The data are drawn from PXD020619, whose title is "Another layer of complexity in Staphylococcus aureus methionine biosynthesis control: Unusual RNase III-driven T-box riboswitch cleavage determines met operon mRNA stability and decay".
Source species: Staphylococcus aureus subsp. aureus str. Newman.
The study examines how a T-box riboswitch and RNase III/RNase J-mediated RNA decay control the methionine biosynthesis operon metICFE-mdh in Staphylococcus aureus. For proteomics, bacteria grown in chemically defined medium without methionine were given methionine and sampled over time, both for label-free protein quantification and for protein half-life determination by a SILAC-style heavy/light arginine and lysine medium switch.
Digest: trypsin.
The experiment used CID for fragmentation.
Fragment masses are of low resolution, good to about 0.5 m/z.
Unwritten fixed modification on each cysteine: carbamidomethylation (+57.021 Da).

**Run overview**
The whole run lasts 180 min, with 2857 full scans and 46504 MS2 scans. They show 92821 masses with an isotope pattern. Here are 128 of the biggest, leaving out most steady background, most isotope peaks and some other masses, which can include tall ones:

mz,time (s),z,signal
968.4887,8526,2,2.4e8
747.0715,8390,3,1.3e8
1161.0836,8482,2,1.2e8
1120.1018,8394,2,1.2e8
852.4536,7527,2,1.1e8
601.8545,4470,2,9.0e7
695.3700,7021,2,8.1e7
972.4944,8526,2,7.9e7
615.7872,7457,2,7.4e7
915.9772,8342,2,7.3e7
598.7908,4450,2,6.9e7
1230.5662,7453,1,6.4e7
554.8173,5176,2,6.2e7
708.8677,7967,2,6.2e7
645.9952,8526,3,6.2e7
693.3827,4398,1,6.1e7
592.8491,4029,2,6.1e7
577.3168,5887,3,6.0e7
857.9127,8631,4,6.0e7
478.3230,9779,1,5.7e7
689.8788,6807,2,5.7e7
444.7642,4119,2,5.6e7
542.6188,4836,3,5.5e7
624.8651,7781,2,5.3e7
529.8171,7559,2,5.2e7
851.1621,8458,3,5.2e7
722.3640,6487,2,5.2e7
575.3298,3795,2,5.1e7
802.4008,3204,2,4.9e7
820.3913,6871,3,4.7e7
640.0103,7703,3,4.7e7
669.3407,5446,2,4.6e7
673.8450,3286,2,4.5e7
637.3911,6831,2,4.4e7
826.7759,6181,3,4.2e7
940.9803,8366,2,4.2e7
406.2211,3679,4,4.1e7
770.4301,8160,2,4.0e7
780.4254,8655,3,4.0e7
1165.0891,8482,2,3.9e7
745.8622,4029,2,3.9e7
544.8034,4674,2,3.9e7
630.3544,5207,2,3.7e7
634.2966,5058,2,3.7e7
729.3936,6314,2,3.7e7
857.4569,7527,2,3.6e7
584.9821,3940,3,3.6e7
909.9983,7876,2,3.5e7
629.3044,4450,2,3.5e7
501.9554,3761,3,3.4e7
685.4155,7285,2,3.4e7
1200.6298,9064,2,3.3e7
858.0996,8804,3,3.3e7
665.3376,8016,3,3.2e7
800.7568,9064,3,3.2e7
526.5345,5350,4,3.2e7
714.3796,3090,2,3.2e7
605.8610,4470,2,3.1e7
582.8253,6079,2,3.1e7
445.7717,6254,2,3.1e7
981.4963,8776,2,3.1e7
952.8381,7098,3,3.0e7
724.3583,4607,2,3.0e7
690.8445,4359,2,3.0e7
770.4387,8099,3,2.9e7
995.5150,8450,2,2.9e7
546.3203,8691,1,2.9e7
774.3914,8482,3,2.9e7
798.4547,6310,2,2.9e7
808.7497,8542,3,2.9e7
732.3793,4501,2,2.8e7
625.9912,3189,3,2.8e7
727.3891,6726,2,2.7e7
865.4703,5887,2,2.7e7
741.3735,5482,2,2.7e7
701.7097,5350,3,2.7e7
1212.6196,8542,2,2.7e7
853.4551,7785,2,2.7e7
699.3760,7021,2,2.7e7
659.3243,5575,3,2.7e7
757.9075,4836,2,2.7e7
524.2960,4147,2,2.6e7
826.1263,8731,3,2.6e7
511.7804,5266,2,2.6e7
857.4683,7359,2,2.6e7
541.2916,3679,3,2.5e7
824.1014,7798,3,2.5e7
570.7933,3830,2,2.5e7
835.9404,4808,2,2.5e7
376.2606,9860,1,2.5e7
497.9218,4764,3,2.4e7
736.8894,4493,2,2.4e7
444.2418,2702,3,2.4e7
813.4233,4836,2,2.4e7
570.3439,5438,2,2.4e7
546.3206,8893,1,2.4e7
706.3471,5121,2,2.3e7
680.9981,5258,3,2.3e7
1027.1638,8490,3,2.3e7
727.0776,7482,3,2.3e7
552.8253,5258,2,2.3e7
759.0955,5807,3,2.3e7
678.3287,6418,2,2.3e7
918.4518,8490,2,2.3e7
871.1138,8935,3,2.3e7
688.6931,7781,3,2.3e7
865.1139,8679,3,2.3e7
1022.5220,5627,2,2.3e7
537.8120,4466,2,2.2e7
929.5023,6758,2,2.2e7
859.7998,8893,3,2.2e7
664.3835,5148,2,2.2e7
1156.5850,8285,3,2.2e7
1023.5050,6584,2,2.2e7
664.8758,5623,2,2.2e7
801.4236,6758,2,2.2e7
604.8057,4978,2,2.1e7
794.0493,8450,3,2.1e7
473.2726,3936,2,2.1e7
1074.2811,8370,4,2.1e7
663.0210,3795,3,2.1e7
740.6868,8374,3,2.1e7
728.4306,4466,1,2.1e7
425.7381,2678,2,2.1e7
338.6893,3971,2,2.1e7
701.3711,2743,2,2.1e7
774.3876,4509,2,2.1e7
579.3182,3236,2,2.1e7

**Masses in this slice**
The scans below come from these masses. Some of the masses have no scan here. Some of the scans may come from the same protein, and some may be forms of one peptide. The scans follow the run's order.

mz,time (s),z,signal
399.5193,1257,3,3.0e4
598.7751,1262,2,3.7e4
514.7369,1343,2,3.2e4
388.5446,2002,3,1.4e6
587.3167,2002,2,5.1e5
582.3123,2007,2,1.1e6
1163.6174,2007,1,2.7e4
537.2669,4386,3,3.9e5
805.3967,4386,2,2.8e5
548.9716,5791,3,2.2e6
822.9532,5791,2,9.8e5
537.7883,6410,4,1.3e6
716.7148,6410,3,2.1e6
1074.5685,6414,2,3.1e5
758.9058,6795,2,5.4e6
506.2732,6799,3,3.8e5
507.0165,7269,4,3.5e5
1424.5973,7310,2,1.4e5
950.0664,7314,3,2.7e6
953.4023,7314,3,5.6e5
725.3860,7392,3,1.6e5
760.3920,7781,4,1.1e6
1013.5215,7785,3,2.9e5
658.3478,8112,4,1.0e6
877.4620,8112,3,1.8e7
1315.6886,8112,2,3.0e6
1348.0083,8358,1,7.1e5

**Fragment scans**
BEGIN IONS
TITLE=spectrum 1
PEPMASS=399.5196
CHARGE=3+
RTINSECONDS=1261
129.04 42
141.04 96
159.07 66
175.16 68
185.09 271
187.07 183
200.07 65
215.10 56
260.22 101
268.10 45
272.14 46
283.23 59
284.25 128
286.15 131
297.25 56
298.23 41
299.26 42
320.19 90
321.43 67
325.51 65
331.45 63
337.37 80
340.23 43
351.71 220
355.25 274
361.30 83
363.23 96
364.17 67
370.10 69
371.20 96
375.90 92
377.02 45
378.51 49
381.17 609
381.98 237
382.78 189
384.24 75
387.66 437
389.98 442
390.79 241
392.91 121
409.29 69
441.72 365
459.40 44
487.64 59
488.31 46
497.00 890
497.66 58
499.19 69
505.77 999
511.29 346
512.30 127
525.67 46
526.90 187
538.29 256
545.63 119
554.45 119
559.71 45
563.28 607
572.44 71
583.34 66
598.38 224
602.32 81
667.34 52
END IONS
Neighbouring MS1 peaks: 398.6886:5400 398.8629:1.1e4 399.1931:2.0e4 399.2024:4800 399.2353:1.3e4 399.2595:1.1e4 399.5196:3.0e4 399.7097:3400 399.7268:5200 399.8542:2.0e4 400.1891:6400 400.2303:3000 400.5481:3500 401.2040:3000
Ranked matches: {"ADQSKEEFDK": "confident, 99%"}
Source protein: Fructose-bisphosphate aldolase class 1 (fda, A6QK93)
Peak labels: y8 2+ = 505.77, y9 2+ = 563.28, y7 2+ = 441.72, y4 = 538.29, b2 = 187.07, b4-H2O = 384.24, y3 = 409.29, a2 = 159.07, y5 = 667.34, b9 2+ = 525.67

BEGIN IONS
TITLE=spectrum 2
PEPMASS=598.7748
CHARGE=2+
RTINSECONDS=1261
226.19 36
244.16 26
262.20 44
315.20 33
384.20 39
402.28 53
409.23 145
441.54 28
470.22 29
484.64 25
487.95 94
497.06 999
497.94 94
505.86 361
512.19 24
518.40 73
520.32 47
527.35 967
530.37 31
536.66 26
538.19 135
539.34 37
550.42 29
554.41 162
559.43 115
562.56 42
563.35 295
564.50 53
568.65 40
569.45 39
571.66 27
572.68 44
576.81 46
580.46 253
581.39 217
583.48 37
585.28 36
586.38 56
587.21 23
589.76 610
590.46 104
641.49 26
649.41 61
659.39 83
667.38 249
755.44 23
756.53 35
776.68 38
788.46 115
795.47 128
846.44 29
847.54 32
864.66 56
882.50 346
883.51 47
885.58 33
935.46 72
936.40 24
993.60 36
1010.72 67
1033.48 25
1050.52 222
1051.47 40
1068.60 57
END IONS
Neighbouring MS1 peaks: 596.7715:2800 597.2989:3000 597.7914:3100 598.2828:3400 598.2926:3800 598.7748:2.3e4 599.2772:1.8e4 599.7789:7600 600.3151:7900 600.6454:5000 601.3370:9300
The same neutral mass as scan 1, in a different charge state and at about the same time. Shared peaks include scan 1's y3, y4, y5, y8 2+ and y9 2+.
Ranked matches: {"ADQSKEEFDK": "confident, 99%"}
Source protein: Fructose-bisphosphate aldolase class 1 (fda, A6QK93)
Peak labels: y8-H2O 2+ = 497.06, parent-H2O 2+ = 589.76, y8 2+ = 505.86, y7 = 882.50, y9 2+ = 563.35, y5 = 667.38, b9 = 1050.52, y9-H2O 2+ = 554.41, y3 = 409.23, y4 = 538.19, y6 = 795.47, b7 = 788.46, b6 = 659.39, b8 = 935.46, y5-H2O = 649.41, b4 = 402.28, y7 iso1 = 883.51, y4-H2O = 520.32, y2 = 262.20, b9 iso1 = 1051.47, b4-H2O = 384.20, y4 iso1 = 539.34, y8-NH3 = 993.60, b3 = 315.20, b5 = 530.37, y2-H2O = 244.16, b9-NH3 = 1033.48, b8 iso1 = 936.40

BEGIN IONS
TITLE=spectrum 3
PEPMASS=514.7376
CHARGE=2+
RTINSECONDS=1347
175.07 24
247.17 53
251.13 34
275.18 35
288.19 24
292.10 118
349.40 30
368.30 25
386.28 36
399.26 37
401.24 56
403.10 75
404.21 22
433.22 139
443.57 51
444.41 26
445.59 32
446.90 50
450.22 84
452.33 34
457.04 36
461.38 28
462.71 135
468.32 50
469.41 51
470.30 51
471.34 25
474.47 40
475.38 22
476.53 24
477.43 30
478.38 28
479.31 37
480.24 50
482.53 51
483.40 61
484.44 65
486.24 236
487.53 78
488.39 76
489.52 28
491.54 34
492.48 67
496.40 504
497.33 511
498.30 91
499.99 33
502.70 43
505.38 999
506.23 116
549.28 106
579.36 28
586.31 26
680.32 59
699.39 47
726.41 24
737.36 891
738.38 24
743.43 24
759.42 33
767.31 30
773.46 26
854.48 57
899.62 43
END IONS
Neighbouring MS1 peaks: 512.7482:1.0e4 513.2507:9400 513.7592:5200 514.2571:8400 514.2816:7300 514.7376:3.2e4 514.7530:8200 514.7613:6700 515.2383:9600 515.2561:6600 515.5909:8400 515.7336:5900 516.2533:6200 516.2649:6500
Ranked matches: {"YKGMVCDR": "confident, 98%"}
Source protein: DNA-directed RNA polymerase subunit beta' (rpoC, P60284)
Peak labels: parent-H2O 2+ = 505.38, y6 = 737.36, y3-NH3 or y7 2+ = 433.22, b2 = 292.10, y4 = 549.28, y3 = 450.22, y5 = 680.32, b7 = 854.48, b4 = 480.24, b5 = 579.36, y6 iso1 = 738.38, y1 = 175.07

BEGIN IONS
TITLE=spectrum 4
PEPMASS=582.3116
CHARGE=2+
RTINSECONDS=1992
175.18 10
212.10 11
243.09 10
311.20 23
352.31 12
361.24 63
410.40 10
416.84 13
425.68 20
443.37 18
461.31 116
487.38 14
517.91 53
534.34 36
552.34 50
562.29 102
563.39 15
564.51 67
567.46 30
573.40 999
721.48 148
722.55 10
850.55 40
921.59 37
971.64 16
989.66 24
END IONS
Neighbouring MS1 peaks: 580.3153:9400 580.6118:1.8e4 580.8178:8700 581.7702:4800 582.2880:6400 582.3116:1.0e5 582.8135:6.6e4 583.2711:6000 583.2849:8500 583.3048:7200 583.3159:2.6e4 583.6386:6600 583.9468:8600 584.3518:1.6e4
Ranked matches: {"ELAEHPNVVR": "confident, 99%"}
Source protein: Fructose-bisphosphate aldolase class 1 (fda, A6QK93)
Peak labels: parent-H2O 2+ = 573.40, y6 = 721.48, y8 2+ = 461.31, b5-H2O = 562.29, y6 2+ = 361.24, y9 2+ = 517.91, a5 = 552.34, y7 = 850.55, y8 = 921.59, y5-NH3 = 567.46, b9 = 989.66, y7 2+ = 425.68, b5-H2O iso1 = 563.39, y4 = 487.38, y6 iso1 = 722.55, y1 = 175.18

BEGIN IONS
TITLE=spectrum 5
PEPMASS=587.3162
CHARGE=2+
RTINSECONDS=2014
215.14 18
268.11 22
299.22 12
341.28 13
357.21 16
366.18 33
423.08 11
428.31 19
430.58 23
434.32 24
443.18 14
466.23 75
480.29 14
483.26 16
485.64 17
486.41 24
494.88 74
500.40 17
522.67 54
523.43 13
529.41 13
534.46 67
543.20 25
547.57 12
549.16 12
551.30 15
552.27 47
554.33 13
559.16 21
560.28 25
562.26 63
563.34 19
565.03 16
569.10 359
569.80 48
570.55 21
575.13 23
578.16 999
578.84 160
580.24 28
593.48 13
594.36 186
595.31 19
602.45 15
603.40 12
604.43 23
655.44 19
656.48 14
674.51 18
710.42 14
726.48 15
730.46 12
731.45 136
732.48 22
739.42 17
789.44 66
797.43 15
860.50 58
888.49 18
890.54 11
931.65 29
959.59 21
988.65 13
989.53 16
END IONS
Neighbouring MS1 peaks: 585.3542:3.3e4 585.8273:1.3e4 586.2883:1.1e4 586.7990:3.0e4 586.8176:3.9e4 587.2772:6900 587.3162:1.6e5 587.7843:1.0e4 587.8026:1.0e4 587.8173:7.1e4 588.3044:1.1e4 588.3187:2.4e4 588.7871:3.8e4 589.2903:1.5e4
Against scan 4, this peptide measures about 10.01 Da heavier. Shifted by that mass, divided by the ion's charge: that scan's y6 to 731.45, y7 to 860.50, y8 to 931.65, y8 2+ to 466.23.
Ranked matches: {"ELAEHPNVVR(+10.01)": "confident, 99%"}
Source protein: Fructose-bisphosphate aldolase class 1 (fda, A6QK93)
Peak labels: parent-H2O 2+ = 578.16, y5 = 594.36, y6 = 731.45, y8 2+ = 466.23, b5-H2O = 562.26, y7 = 860.50, a5 = 552.27, y8 = 931.65, b5 = 580.24, y6 iso1 = 732.48, y5 iso1 = 595.31, b5-H2O iso1 = 563.34

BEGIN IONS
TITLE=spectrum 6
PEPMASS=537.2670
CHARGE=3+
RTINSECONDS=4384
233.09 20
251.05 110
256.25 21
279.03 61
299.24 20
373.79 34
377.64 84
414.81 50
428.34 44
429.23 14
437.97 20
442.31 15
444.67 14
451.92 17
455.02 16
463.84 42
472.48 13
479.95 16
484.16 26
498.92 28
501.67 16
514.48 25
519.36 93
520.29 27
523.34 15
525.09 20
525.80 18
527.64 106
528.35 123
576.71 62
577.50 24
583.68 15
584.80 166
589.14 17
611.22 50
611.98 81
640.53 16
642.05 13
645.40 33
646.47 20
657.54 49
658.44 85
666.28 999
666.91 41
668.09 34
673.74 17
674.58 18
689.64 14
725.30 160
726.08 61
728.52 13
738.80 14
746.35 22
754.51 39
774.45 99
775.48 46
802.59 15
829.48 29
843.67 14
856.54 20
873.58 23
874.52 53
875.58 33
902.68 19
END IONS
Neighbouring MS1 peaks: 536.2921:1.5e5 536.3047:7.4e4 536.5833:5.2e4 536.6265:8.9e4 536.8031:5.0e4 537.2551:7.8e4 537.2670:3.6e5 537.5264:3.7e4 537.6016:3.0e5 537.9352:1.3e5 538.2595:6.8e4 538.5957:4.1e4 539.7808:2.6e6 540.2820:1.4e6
Ranked matches: {"DYYDK(+8.01)YPGQFVAK(+8.01)": "confident, 98%"}
Source protein: DNA-directed RNA polymerase subunit beta' (rpoC, P60284)
Peak labels: y11 2+ = 666.28, y10 2+ = 584.80, a2 = 251.05, y9 2+ = 527.64, y7 2+ = 377.64, b2 = 279.03, y7 = 754.51

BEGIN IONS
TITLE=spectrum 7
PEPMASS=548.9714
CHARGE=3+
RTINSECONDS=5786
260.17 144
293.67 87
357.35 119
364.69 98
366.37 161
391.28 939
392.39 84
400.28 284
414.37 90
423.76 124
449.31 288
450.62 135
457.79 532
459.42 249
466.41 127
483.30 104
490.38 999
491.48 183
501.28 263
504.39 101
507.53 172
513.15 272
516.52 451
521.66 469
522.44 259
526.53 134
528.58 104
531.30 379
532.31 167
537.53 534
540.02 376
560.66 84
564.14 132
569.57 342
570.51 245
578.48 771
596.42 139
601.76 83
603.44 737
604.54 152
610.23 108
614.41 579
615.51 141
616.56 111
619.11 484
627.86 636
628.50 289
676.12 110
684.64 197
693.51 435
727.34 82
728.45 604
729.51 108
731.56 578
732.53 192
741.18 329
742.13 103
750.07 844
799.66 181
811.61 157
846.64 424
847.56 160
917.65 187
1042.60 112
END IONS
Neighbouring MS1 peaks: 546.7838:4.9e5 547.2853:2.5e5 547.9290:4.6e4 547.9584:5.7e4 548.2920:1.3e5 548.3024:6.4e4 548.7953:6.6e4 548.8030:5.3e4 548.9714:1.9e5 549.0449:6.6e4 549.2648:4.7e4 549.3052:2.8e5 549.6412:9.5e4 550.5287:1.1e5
Ranked matches: {"KGLDSLNADQLVMLK": "confident, 99%"}
Source protein: Fructose-bisphosphate aldolase class 1 (fda, A6QK93)
Peak labels: y4 = 490.38, y3 = 391.28, b14 2+ = 750.07, b11 2+ = 578.48, y5 = 603.44, b12 2+ = 627.86, b7 = 728.45, b6 = 614.41, y6 = 731.56, b9 2+ = 457.79, b10 2+ = 521.66, y9 2+ = 516.52, b13 2+ = 693.51, y7 = 846.64, b8 2+ = 400.28, b5 = 501.28, y8 2+ = 459.42, y6 iso1 = 732.53, y8 = 917.65, y4 iso1 = 491.48, y6 2+ = 366.37, y7 iso1 = 847.56, y5 iso1 = 604.54, y2 = 260.17, b6 iso1 = 615.51, b6-H2O = 596.42, y7 2+ = 423.76, b10 = 1042.60, b7 iso1 = 729.51, b5-H2O = 483.30, b7 2+ = 364.69, b4 = 414.37, y3 iso1 = 392.39

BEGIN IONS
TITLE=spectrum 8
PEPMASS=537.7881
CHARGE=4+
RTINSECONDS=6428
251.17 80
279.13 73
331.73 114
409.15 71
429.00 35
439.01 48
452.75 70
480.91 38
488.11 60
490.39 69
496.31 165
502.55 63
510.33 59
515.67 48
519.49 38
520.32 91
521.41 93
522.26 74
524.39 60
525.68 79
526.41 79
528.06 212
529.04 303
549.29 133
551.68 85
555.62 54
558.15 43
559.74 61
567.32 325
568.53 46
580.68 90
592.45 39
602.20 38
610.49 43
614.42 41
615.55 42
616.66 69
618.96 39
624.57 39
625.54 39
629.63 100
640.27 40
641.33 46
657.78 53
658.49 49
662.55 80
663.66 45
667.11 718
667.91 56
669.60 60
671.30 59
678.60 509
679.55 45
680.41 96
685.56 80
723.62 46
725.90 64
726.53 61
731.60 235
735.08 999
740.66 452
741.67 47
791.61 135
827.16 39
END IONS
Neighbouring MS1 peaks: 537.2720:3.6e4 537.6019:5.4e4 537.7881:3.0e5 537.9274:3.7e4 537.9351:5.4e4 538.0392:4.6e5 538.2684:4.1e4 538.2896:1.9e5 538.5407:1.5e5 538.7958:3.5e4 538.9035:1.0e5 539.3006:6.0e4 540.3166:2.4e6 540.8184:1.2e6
Ranked matches: {"EKANELLKDNAELIASFSR": "confident, 99%"}
Source protein: Fructose-bisphosphate aldolase class 1 (fda, A6QK93)
Peak labels: b13 2+ = 735.08, b12 2+ = 678.60, y5 = 567.32, b14 3+ = 528.06, y4 = 496.31, b14 2+ = 791.61, y5-H2O = 549.29, y6 = 680.41, b9 2+ = 521.41, b16 3+ = 580.68, b15 3+ = 551.68, b6 = 685.56

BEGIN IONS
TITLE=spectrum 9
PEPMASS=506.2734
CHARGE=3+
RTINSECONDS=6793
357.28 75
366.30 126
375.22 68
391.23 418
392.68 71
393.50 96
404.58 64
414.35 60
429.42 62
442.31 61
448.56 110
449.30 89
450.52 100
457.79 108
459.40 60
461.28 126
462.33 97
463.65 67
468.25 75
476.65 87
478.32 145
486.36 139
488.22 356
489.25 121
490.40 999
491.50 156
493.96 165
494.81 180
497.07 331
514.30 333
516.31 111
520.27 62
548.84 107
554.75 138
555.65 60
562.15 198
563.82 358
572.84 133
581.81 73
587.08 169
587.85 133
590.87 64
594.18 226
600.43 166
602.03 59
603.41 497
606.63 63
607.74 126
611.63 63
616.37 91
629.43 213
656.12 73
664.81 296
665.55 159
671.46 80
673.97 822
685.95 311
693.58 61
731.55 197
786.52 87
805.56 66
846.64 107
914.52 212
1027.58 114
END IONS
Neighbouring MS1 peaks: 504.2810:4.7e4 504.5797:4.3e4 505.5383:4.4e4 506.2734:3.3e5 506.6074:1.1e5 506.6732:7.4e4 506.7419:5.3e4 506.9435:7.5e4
Against scan 7, this peptide measures about 128.09 Da lighter. The peaks in common include that scan's y3, y4, y5, y6, y6 2+, y7, y8 2+ and y9 2+. Moved by the same mass, divided by the ion's charge: that scan's b6 to 486.36 (b5 here), b7 to 600.43 (b6 here), b10 to 914.52 (b9 here), b10 2+ to 457.79 (b9 2+ here), b11 2+ to 514.30 (b10 2+ here).
Ranked matches: {"GLDSLNADQLVMLK": "confident, 99%"}
Source protein: Fructose-bisphosphate aldolase class 1 (fda, A6QK93)
Peak labels: y4 = 490.40, y12 2+ = 673.97, y5 = 603.41, y3 = 391.23, b11 2+ = 563.82, b10 2+ = 514.30, b13 2+ = 685.95, b12 2+ = 629.43, b9 = 914.52, y6 = 731.55, b6 = 600.43, y4 iso1 = 491.50, b5 = 486.36, y10 2+ = 572.84, y6 2+ = 366.30, b10 = 1027.58, y9 2+ = 516.31, b9 2+ = 457.79, y7 = 846.64, y8-H2O 2+ = 450.52, y11 2+ = 616.37, b8 = 786.52, b7 = 671.46, b5-H2O = 468.25, y8 2+ = 459.40

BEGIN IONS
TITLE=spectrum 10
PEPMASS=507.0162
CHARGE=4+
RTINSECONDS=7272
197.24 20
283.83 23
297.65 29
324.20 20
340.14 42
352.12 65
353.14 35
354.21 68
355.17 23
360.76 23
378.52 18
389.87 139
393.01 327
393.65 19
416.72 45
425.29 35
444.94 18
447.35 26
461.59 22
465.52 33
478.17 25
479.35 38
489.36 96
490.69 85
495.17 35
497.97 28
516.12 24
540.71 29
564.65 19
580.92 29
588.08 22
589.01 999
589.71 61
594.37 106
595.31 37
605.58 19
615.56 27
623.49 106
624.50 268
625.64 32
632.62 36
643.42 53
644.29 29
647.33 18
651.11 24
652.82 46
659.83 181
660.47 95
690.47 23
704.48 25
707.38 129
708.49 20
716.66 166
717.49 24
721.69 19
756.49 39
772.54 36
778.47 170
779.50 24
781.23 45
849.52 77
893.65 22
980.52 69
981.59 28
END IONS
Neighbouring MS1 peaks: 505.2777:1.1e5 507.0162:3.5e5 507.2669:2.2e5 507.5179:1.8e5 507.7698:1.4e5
Ranked matches: {"(+26.02)-MGHIELAAPVSHIWYFK": "likely, 80%", "none of these": "unlikely, 20%"}
Source protein: DNA-directed RNA polymerase subunit beta' (rpoC, P60284), if the peptide is right
Peak labels: y9 2+ = 589.01, y9 3+ = 393.01, y10 2+ = 624.50, y11 2+ = 659.83, b7 = 778.47, y12 2+ = 716.66, b7 2+ = 389.87, b6 = 707.38, y16 3+ = 623.49, b5 = 594.37, y7 2+ = 490.69, b8 = 849.52, y7 = 980.52, b3 = 352.12, y4 = 643.42, y5 = 756.49, b5 iso1 = 595.31, b8 2+ = 425.29, y4 iso1 = 644.29, y7 iso1 = 981.59, b7 iso1 = 779.50, y6 = 893.65, b2-H2O = 197.24, b6 iso1 = 708.49

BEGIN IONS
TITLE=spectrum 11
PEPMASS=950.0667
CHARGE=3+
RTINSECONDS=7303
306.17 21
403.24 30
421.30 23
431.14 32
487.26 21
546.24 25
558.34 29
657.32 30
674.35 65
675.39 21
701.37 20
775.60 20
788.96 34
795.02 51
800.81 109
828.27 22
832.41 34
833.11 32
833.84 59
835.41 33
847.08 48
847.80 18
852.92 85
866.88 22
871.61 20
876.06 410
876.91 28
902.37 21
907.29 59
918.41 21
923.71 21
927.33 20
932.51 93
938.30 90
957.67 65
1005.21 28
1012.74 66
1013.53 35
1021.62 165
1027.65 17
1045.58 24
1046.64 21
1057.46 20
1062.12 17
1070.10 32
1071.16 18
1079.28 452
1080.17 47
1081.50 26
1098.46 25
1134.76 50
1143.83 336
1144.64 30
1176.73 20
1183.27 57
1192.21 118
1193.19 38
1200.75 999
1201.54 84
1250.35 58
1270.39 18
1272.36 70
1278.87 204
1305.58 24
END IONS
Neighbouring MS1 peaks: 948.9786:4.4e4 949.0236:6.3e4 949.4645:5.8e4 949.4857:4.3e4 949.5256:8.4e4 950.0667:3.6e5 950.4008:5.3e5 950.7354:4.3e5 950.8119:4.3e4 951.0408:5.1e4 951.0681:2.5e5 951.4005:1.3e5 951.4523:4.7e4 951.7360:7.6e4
Ranked matches: {"EYGVNEDQYSNEDEMFQLVHDMR": "confident, 99%"}
Source protein: Fructose-bisphosphate aldolase class 1 (fda, A6QK93)
Peak labels: y19 2+ = 1200.75, y17 2+ = 1079.28, y14 2+ = 876.06, y18 2+ = 1143.83, y21 2+ = 1278.87, y16 2+ = 1021.62, y19 3+ = 800.81, y21 3+ = 852.92, y15 2+ = 957.67, b6-H2O = 674.35, y13 2+ = 832.41, b4-H2O = 431.14, y5 = 657.32, y3-H2O = 403.24, y4 = 558.34, b9-NH3 = 1081.50, b9 = 1098.46, b5-NH3 = 546.24, y8 = 1045.58, y10 = 1305.58, b15 2+ = 902.37, b6-H2O iso1 = 675.39, y2 = 306.17, b8-NH3 = 918.41, y9 = 1176.73

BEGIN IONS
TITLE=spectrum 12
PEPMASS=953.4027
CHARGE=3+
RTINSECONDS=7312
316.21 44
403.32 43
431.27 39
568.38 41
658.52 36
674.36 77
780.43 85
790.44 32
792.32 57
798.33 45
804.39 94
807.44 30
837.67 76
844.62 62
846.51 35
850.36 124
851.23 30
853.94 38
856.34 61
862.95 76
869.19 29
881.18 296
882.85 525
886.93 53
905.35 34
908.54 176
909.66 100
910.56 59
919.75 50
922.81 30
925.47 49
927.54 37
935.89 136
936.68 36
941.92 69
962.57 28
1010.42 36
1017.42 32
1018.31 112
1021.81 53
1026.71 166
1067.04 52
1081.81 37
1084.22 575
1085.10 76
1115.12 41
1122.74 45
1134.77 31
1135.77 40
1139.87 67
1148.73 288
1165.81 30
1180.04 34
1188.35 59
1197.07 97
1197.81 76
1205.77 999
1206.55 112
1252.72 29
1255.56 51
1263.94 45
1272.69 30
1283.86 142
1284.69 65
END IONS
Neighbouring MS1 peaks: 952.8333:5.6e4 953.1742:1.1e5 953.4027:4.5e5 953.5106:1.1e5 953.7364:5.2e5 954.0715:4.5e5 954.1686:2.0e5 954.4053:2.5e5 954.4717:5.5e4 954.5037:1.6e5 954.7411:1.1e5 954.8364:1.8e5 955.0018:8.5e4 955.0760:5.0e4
Compared with scan 11, this peptide measures about 10.01 Da heavier. Shifted by that mass, divided by the ion's charge: that scan's y2 to 316.21, y4 to 568.38, y14 2+ to 881.18, y15 2+ to 962.57, y16 2+ to 1026.71.
Ranked matches: {"EYGVNEDQYSNEDEMFQLVHDMR(+10.01)": "confident, 99%"}
Source protein: Fructose-bisphosphate aldolase class 1 (fda, A6QK93)
Peak labels: y19 2+ = 1205.77, y17 2+ = 1084.22, y14 2+ = 881.18, y18 2+ = 1148.73, y7 = 908.54, y16 2+ = 1026.71, y21 2+ = 1283.86, y21-H2O 3+ or y21-NH3 3+ = 850.36, y7 iso1 = 909.66, y19 3+ = 804.39, y6 = 780.43, b6-H2O = 674.36, y2 = 316.21, y4 = 568.38, b7 = 807.44, y15 2+ = 962.57

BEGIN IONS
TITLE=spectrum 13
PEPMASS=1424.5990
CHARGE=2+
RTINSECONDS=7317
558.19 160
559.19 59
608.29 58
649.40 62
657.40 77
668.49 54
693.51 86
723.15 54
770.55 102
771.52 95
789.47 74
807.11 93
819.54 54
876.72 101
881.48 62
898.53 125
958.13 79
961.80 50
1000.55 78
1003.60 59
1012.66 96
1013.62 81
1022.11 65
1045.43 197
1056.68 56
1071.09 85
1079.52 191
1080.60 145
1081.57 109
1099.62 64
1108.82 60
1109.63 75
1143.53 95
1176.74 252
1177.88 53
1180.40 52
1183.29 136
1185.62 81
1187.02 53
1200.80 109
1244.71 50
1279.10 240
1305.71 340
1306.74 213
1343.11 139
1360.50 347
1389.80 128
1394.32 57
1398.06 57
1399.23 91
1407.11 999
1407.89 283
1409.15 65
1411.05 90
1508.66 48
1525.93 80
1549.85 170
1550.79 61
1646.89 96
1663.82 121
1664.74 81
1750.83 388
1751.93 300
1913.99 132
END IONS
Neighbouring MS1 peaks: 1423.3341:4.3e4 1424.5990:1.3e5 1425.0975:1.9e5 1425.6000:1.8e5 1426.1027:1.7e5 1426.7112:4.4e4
Same neutral mass as scan 11, in a different charge state and at about the same time. Recurring here: scan 11's y4, y5, y8, y9, y10, y18 2+ and y19 2+.
Ranked matches: {"EYGVNEDQYSNEDEMFQLVHDMR": "confident, 99%"}
Source protein: Fructose-bisphosphate aldolase class 1 (fda, A6QK93)
Peak labels: y14 = 1750.83, y22 2+ = 1360.50, y10 = 1305.71, y14 iso1 = 1751.93, y9 = 1176.74, y10 iso1 = 1306.74, y8 = 1045.43, y12 = 1549.85, y4 = 558.19, y15 = 1913.99, y7 = 898.53, y13 = 1663.82, y19 2+ = 1200.80, y6 = 770.55, y13-NH3 = 1646.89, y16-H2O 2+ = 1012.66, y18 2+ = 1143.53, y13 iso1 = 1664.74, b10 = 1185.62, y5 = 657.40, b7-H2O = 789.47, y7-NH3 = 881.48, y12 iso1 = 1550.79, y4 iso1 = 559.19, y9 iso1 = 1177.88

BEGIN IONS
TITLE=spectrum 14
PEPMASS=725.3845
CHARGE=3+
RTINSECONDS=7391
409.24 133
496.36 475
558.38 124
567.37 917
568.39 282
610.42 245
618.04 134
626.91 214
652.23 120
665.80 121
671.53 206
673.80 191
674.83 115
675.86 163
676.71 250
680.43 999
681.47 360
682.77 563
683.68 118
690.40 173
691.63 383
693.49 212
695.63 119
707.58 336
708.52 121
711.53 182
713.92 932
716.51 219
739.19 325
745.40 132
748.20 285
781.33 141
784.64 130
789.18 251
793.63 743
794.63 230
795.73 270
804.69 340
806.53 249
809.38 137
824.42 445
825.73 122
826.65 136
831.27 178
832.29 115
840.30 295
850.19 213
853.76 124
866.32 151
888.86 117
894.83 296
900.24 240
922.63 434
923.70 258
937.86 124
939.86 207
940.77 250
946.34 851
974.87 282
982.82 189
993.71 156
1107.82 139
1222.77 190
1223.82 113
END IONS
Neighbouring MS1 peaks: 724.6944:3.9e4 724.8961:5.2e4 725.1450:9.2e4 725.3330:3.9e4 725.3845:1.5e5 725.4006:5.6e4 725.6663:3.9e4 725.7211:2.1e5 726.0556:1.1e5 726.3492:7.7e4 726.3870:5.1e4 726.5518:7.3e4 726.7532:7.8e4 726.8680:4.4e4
Against scan 8, this peptide measures about 26.01 Da heavier. Shared peaks include scan 8's y4, y5 and y6. Moved by the same mass, divided by the ion's charge: that scan's b6 to 711.53, b12 2+ to 691.63, b13 2+ to 748.20, b14 2+ to 804.69.
Ranked matches: {"(+26.02)-EKANELLKDNAELIASFSR": "possible, 55%", "none of these": "possible, 45%"}
Source protein: Fructose-bisphosphate aldolase class 1 (fda, A6QK93), if the peptide is right
Peak labels: y6 = 680.43, y5 = 567.37, y17 2+ = 946.34, y7 = 793.63, y4 = 496.36, b7 = 824.42, y8 = 922.63, b12 2+ = 691.63, y6 iso1 = 681.47, b14 2+ = 804.69, b13-H2O 2+ = 739.19, b15 2+ = 840.30, b13 2+ = 748.20, y5 iso1 = 568.39, y8 iso1 = 923.70, y14 2+ = 789.18, b7-H2O = 806.53, y7 iso1 = 794.63, b11 2+ = 626.91, y11 = 1222.77, b6 = 711.53, y12 2+ = 675.86, y9 = 993.71, b11-H2O 2+ = 618.04, y3 = 409.24, y15 2+ = 853.76, y11 iso1 = 1223.82

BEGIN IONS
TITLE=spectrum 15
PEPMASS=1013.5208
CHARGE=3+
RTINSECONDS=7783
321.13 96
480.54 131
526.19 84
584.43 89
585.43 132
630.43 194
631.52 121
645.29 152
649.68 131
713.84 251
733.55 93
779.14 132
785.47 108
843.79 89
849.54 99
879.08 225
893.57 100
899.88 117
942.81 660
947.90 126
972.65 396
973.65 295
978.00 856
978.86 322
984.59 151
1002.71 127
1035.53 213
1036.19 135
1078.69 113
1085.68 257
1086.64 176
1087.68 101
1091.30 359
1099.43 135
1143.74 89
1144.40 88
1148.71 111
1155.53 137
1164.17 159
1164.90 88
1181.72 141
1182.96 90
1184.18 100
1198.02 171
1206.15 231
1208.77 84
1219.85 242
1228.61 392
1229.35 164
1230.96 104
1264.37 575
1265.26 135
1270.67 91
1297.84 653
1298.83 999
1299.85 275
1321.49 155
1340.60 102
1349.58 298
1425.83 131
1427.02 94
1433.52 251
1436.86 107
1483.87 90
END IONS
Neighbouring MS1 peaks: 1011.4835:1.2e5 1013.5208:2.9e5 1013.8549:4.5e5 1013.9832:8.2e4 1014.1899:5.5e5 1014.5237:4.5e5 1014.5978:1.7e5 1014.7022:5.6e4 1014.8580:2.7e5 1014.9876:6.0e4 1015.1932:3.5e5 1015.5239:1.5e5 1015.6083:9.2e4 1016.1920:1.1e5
Ranked matches: {"VDKGLAEEQN(+0.98)GVQLMKPIDNLDNLLDR": "probable, 85%", "VDKGLAEEQNGVQ(+0.98)LMKPIDNLDNLLDR": "unlikely, 10%"}
The doubt is over which residue is modified.
Source protein: Fructose-bisphosphate aldolase class 1 (fda, A6QK93)
Peak labels, taking the likeliest candidate: y17 2+ = 978.00, y11 = 1297.84, y8 = 972.65, b20 2+ = 1091.30, y8 iso1 = 973.65, b10 = 1085.68, y5 = 630.43, b10 iso1 = 1086.64, y19 2+ = 1099.43, y13 2+ = 779.14, y12 = 1425.83, y11 2+ = 649.68, y15 2+ or y24 3+ = 899.88, y9 = 1087.68, y12 iso1 = 1427.02, b6 = 584.43

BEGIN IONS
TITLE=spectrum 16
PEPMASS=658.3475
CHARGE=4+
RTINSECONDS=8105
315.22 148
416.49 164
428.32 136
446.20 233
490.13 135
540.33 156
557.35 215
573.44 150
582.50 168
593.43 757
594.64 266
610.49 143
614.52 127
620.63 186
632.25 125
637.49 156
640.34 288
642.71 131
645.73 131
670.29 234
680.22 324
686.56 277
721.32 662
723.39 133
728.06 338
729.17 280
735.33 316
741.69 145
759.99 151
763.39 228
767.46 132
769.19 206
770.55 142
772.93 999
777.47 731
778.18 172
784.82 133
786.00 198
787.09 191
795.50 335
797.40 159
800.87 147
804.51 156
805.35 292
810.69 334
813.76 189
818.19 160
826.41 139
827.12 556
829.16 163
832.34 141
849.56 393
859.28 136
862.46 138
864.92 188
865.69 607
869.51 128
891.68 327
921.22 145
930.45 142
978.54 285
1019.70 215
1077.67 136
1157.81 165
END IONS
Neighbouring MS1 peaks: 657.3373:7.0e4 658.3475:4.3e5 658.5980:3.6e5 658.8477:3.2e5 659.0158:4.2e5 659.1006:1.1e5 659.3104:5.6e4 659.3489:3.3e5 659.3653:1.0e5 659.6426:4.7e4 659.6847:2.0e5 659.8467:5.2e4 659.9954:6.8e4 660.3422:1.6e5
Ranked matches: {"SNILELNEQGIKDVVEQQFEVAK": "confident, 99%"}
Source protein: Fructose-bisphosphate aldolase class 1 (fda, A6QK93)
Peak labels: y20 3+ = 772.93, y5 = 593.43, b14 2+ = 777.47, y6 = 721.32, b15 2+ = 827.12, y7 = 849.56, b13 2+ = 728.06, y14 2+ = 795.50, y21 3+ = 810.69, b16 2+ = 891.68, y19 3+ = 735.33, y8 = 978.54, b6 or b12 2+ = 670.29, y4 = 446.20, b5 = 557.35, b18 2+ = 1019.70, b20 2+ = 1157.81, b5-NH3 = 540.33, b3 = 315.22, y9 = 1077.67, b4 = 428.32

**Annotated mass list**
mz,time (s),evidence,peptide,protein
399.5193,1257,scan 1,ADQSKEEFDK,fda
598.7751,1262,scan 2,ADQSKEEFDK,fda
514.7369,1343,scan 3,YKGMVCDR,rpoC
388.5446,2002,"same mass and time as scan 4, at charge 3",ELAEHPNVVR,fda
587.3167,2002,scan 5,ELAEHPNVVR(+10.01),fda
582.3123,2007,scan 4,ELAEHPNVVR,fda
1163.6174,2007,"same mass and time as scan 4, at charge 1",ELAEHPNVVR,fda
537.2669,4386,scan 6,DYYDK(+8.01)YPGQFVAK(+8.01),rpoC
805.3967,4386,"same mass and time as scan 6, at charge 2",DYYDK(+8.01)YPGQFVAK(+8.01),rpoC
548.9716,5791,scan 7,KGLDSLNADQLVMLK,fda
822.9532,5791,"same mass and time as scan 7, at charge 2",KGLDSLNADQLVMLK,fda
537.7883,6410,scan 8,EKANELLKDNAELIASFSR,fda
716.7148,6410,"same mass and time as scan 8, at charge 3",EKANELLKDNAELIASFSR,fda
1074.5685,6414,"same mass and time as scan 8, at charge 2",EKANELLKDNAELIASFSR,fda
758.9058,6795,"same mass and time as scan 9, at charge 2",GLDSLNADQLVMLK,fda
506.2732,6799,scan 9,GLDSLNADQLVMLK,fda
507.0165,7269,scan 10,(+26.02)-MGHIELAAPVSHIWYFK (uncertain),"rpoC, if the peptide is right"
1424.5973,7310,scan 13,EYGVNEDQYSNEDEMFQLVHDMR,fda
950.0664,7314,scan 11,EYGVNEDQYSNEDEMFQLVHDMR,fda
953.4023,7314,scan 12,EYGVNEDQYSNEDEMFQLVHDMR(+10.01),fda
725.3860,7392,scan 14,(+26.02)-EKANELLKDNAELIASFSR (uncertain),"fda, if the peptide is right"
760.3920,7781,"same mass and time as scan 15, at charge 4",VDKGLAEEQN(+0.98)GVQLMKPIDNLDNLLDR (site uncertain),fda
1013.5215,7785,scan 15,VDKGLAEEQN(+0.98)GVQLMKPIDNLDNLLDR (site uncertain),fda
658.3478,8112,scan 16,SNILELNEQGIKDVVEQQFEVAK,fda
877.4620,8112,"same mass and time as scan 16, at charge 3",SNILELNEQGIKDVVEQQFEVAK,fda
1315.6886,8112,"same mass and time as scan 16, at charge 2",SNILELNEQGIKDVVEQQFEVAK,fda
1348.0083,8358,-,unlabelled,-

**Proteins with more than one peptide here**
- Scans 1, 2, 4, 5, 7, 8, 9, 11, 12, 13, 15 and 16: 8 peptides of Fructose-bisphosphate aldolase class 1 (fda, A6QK93). These scans cover residues 32-54, 102-128, 141-163, 198-212, 224-233, 244-262 and 270-279 of its 296 residues. Scan 14 may belong here too.
- Scans 3 and 6: 2 peptides of DNA-directed RNA polymerase subunit beta' (rpoC, P60284). These scans cover residues 70-77 and 157-169 of its 1207 residues. Scan 10 may belong here too.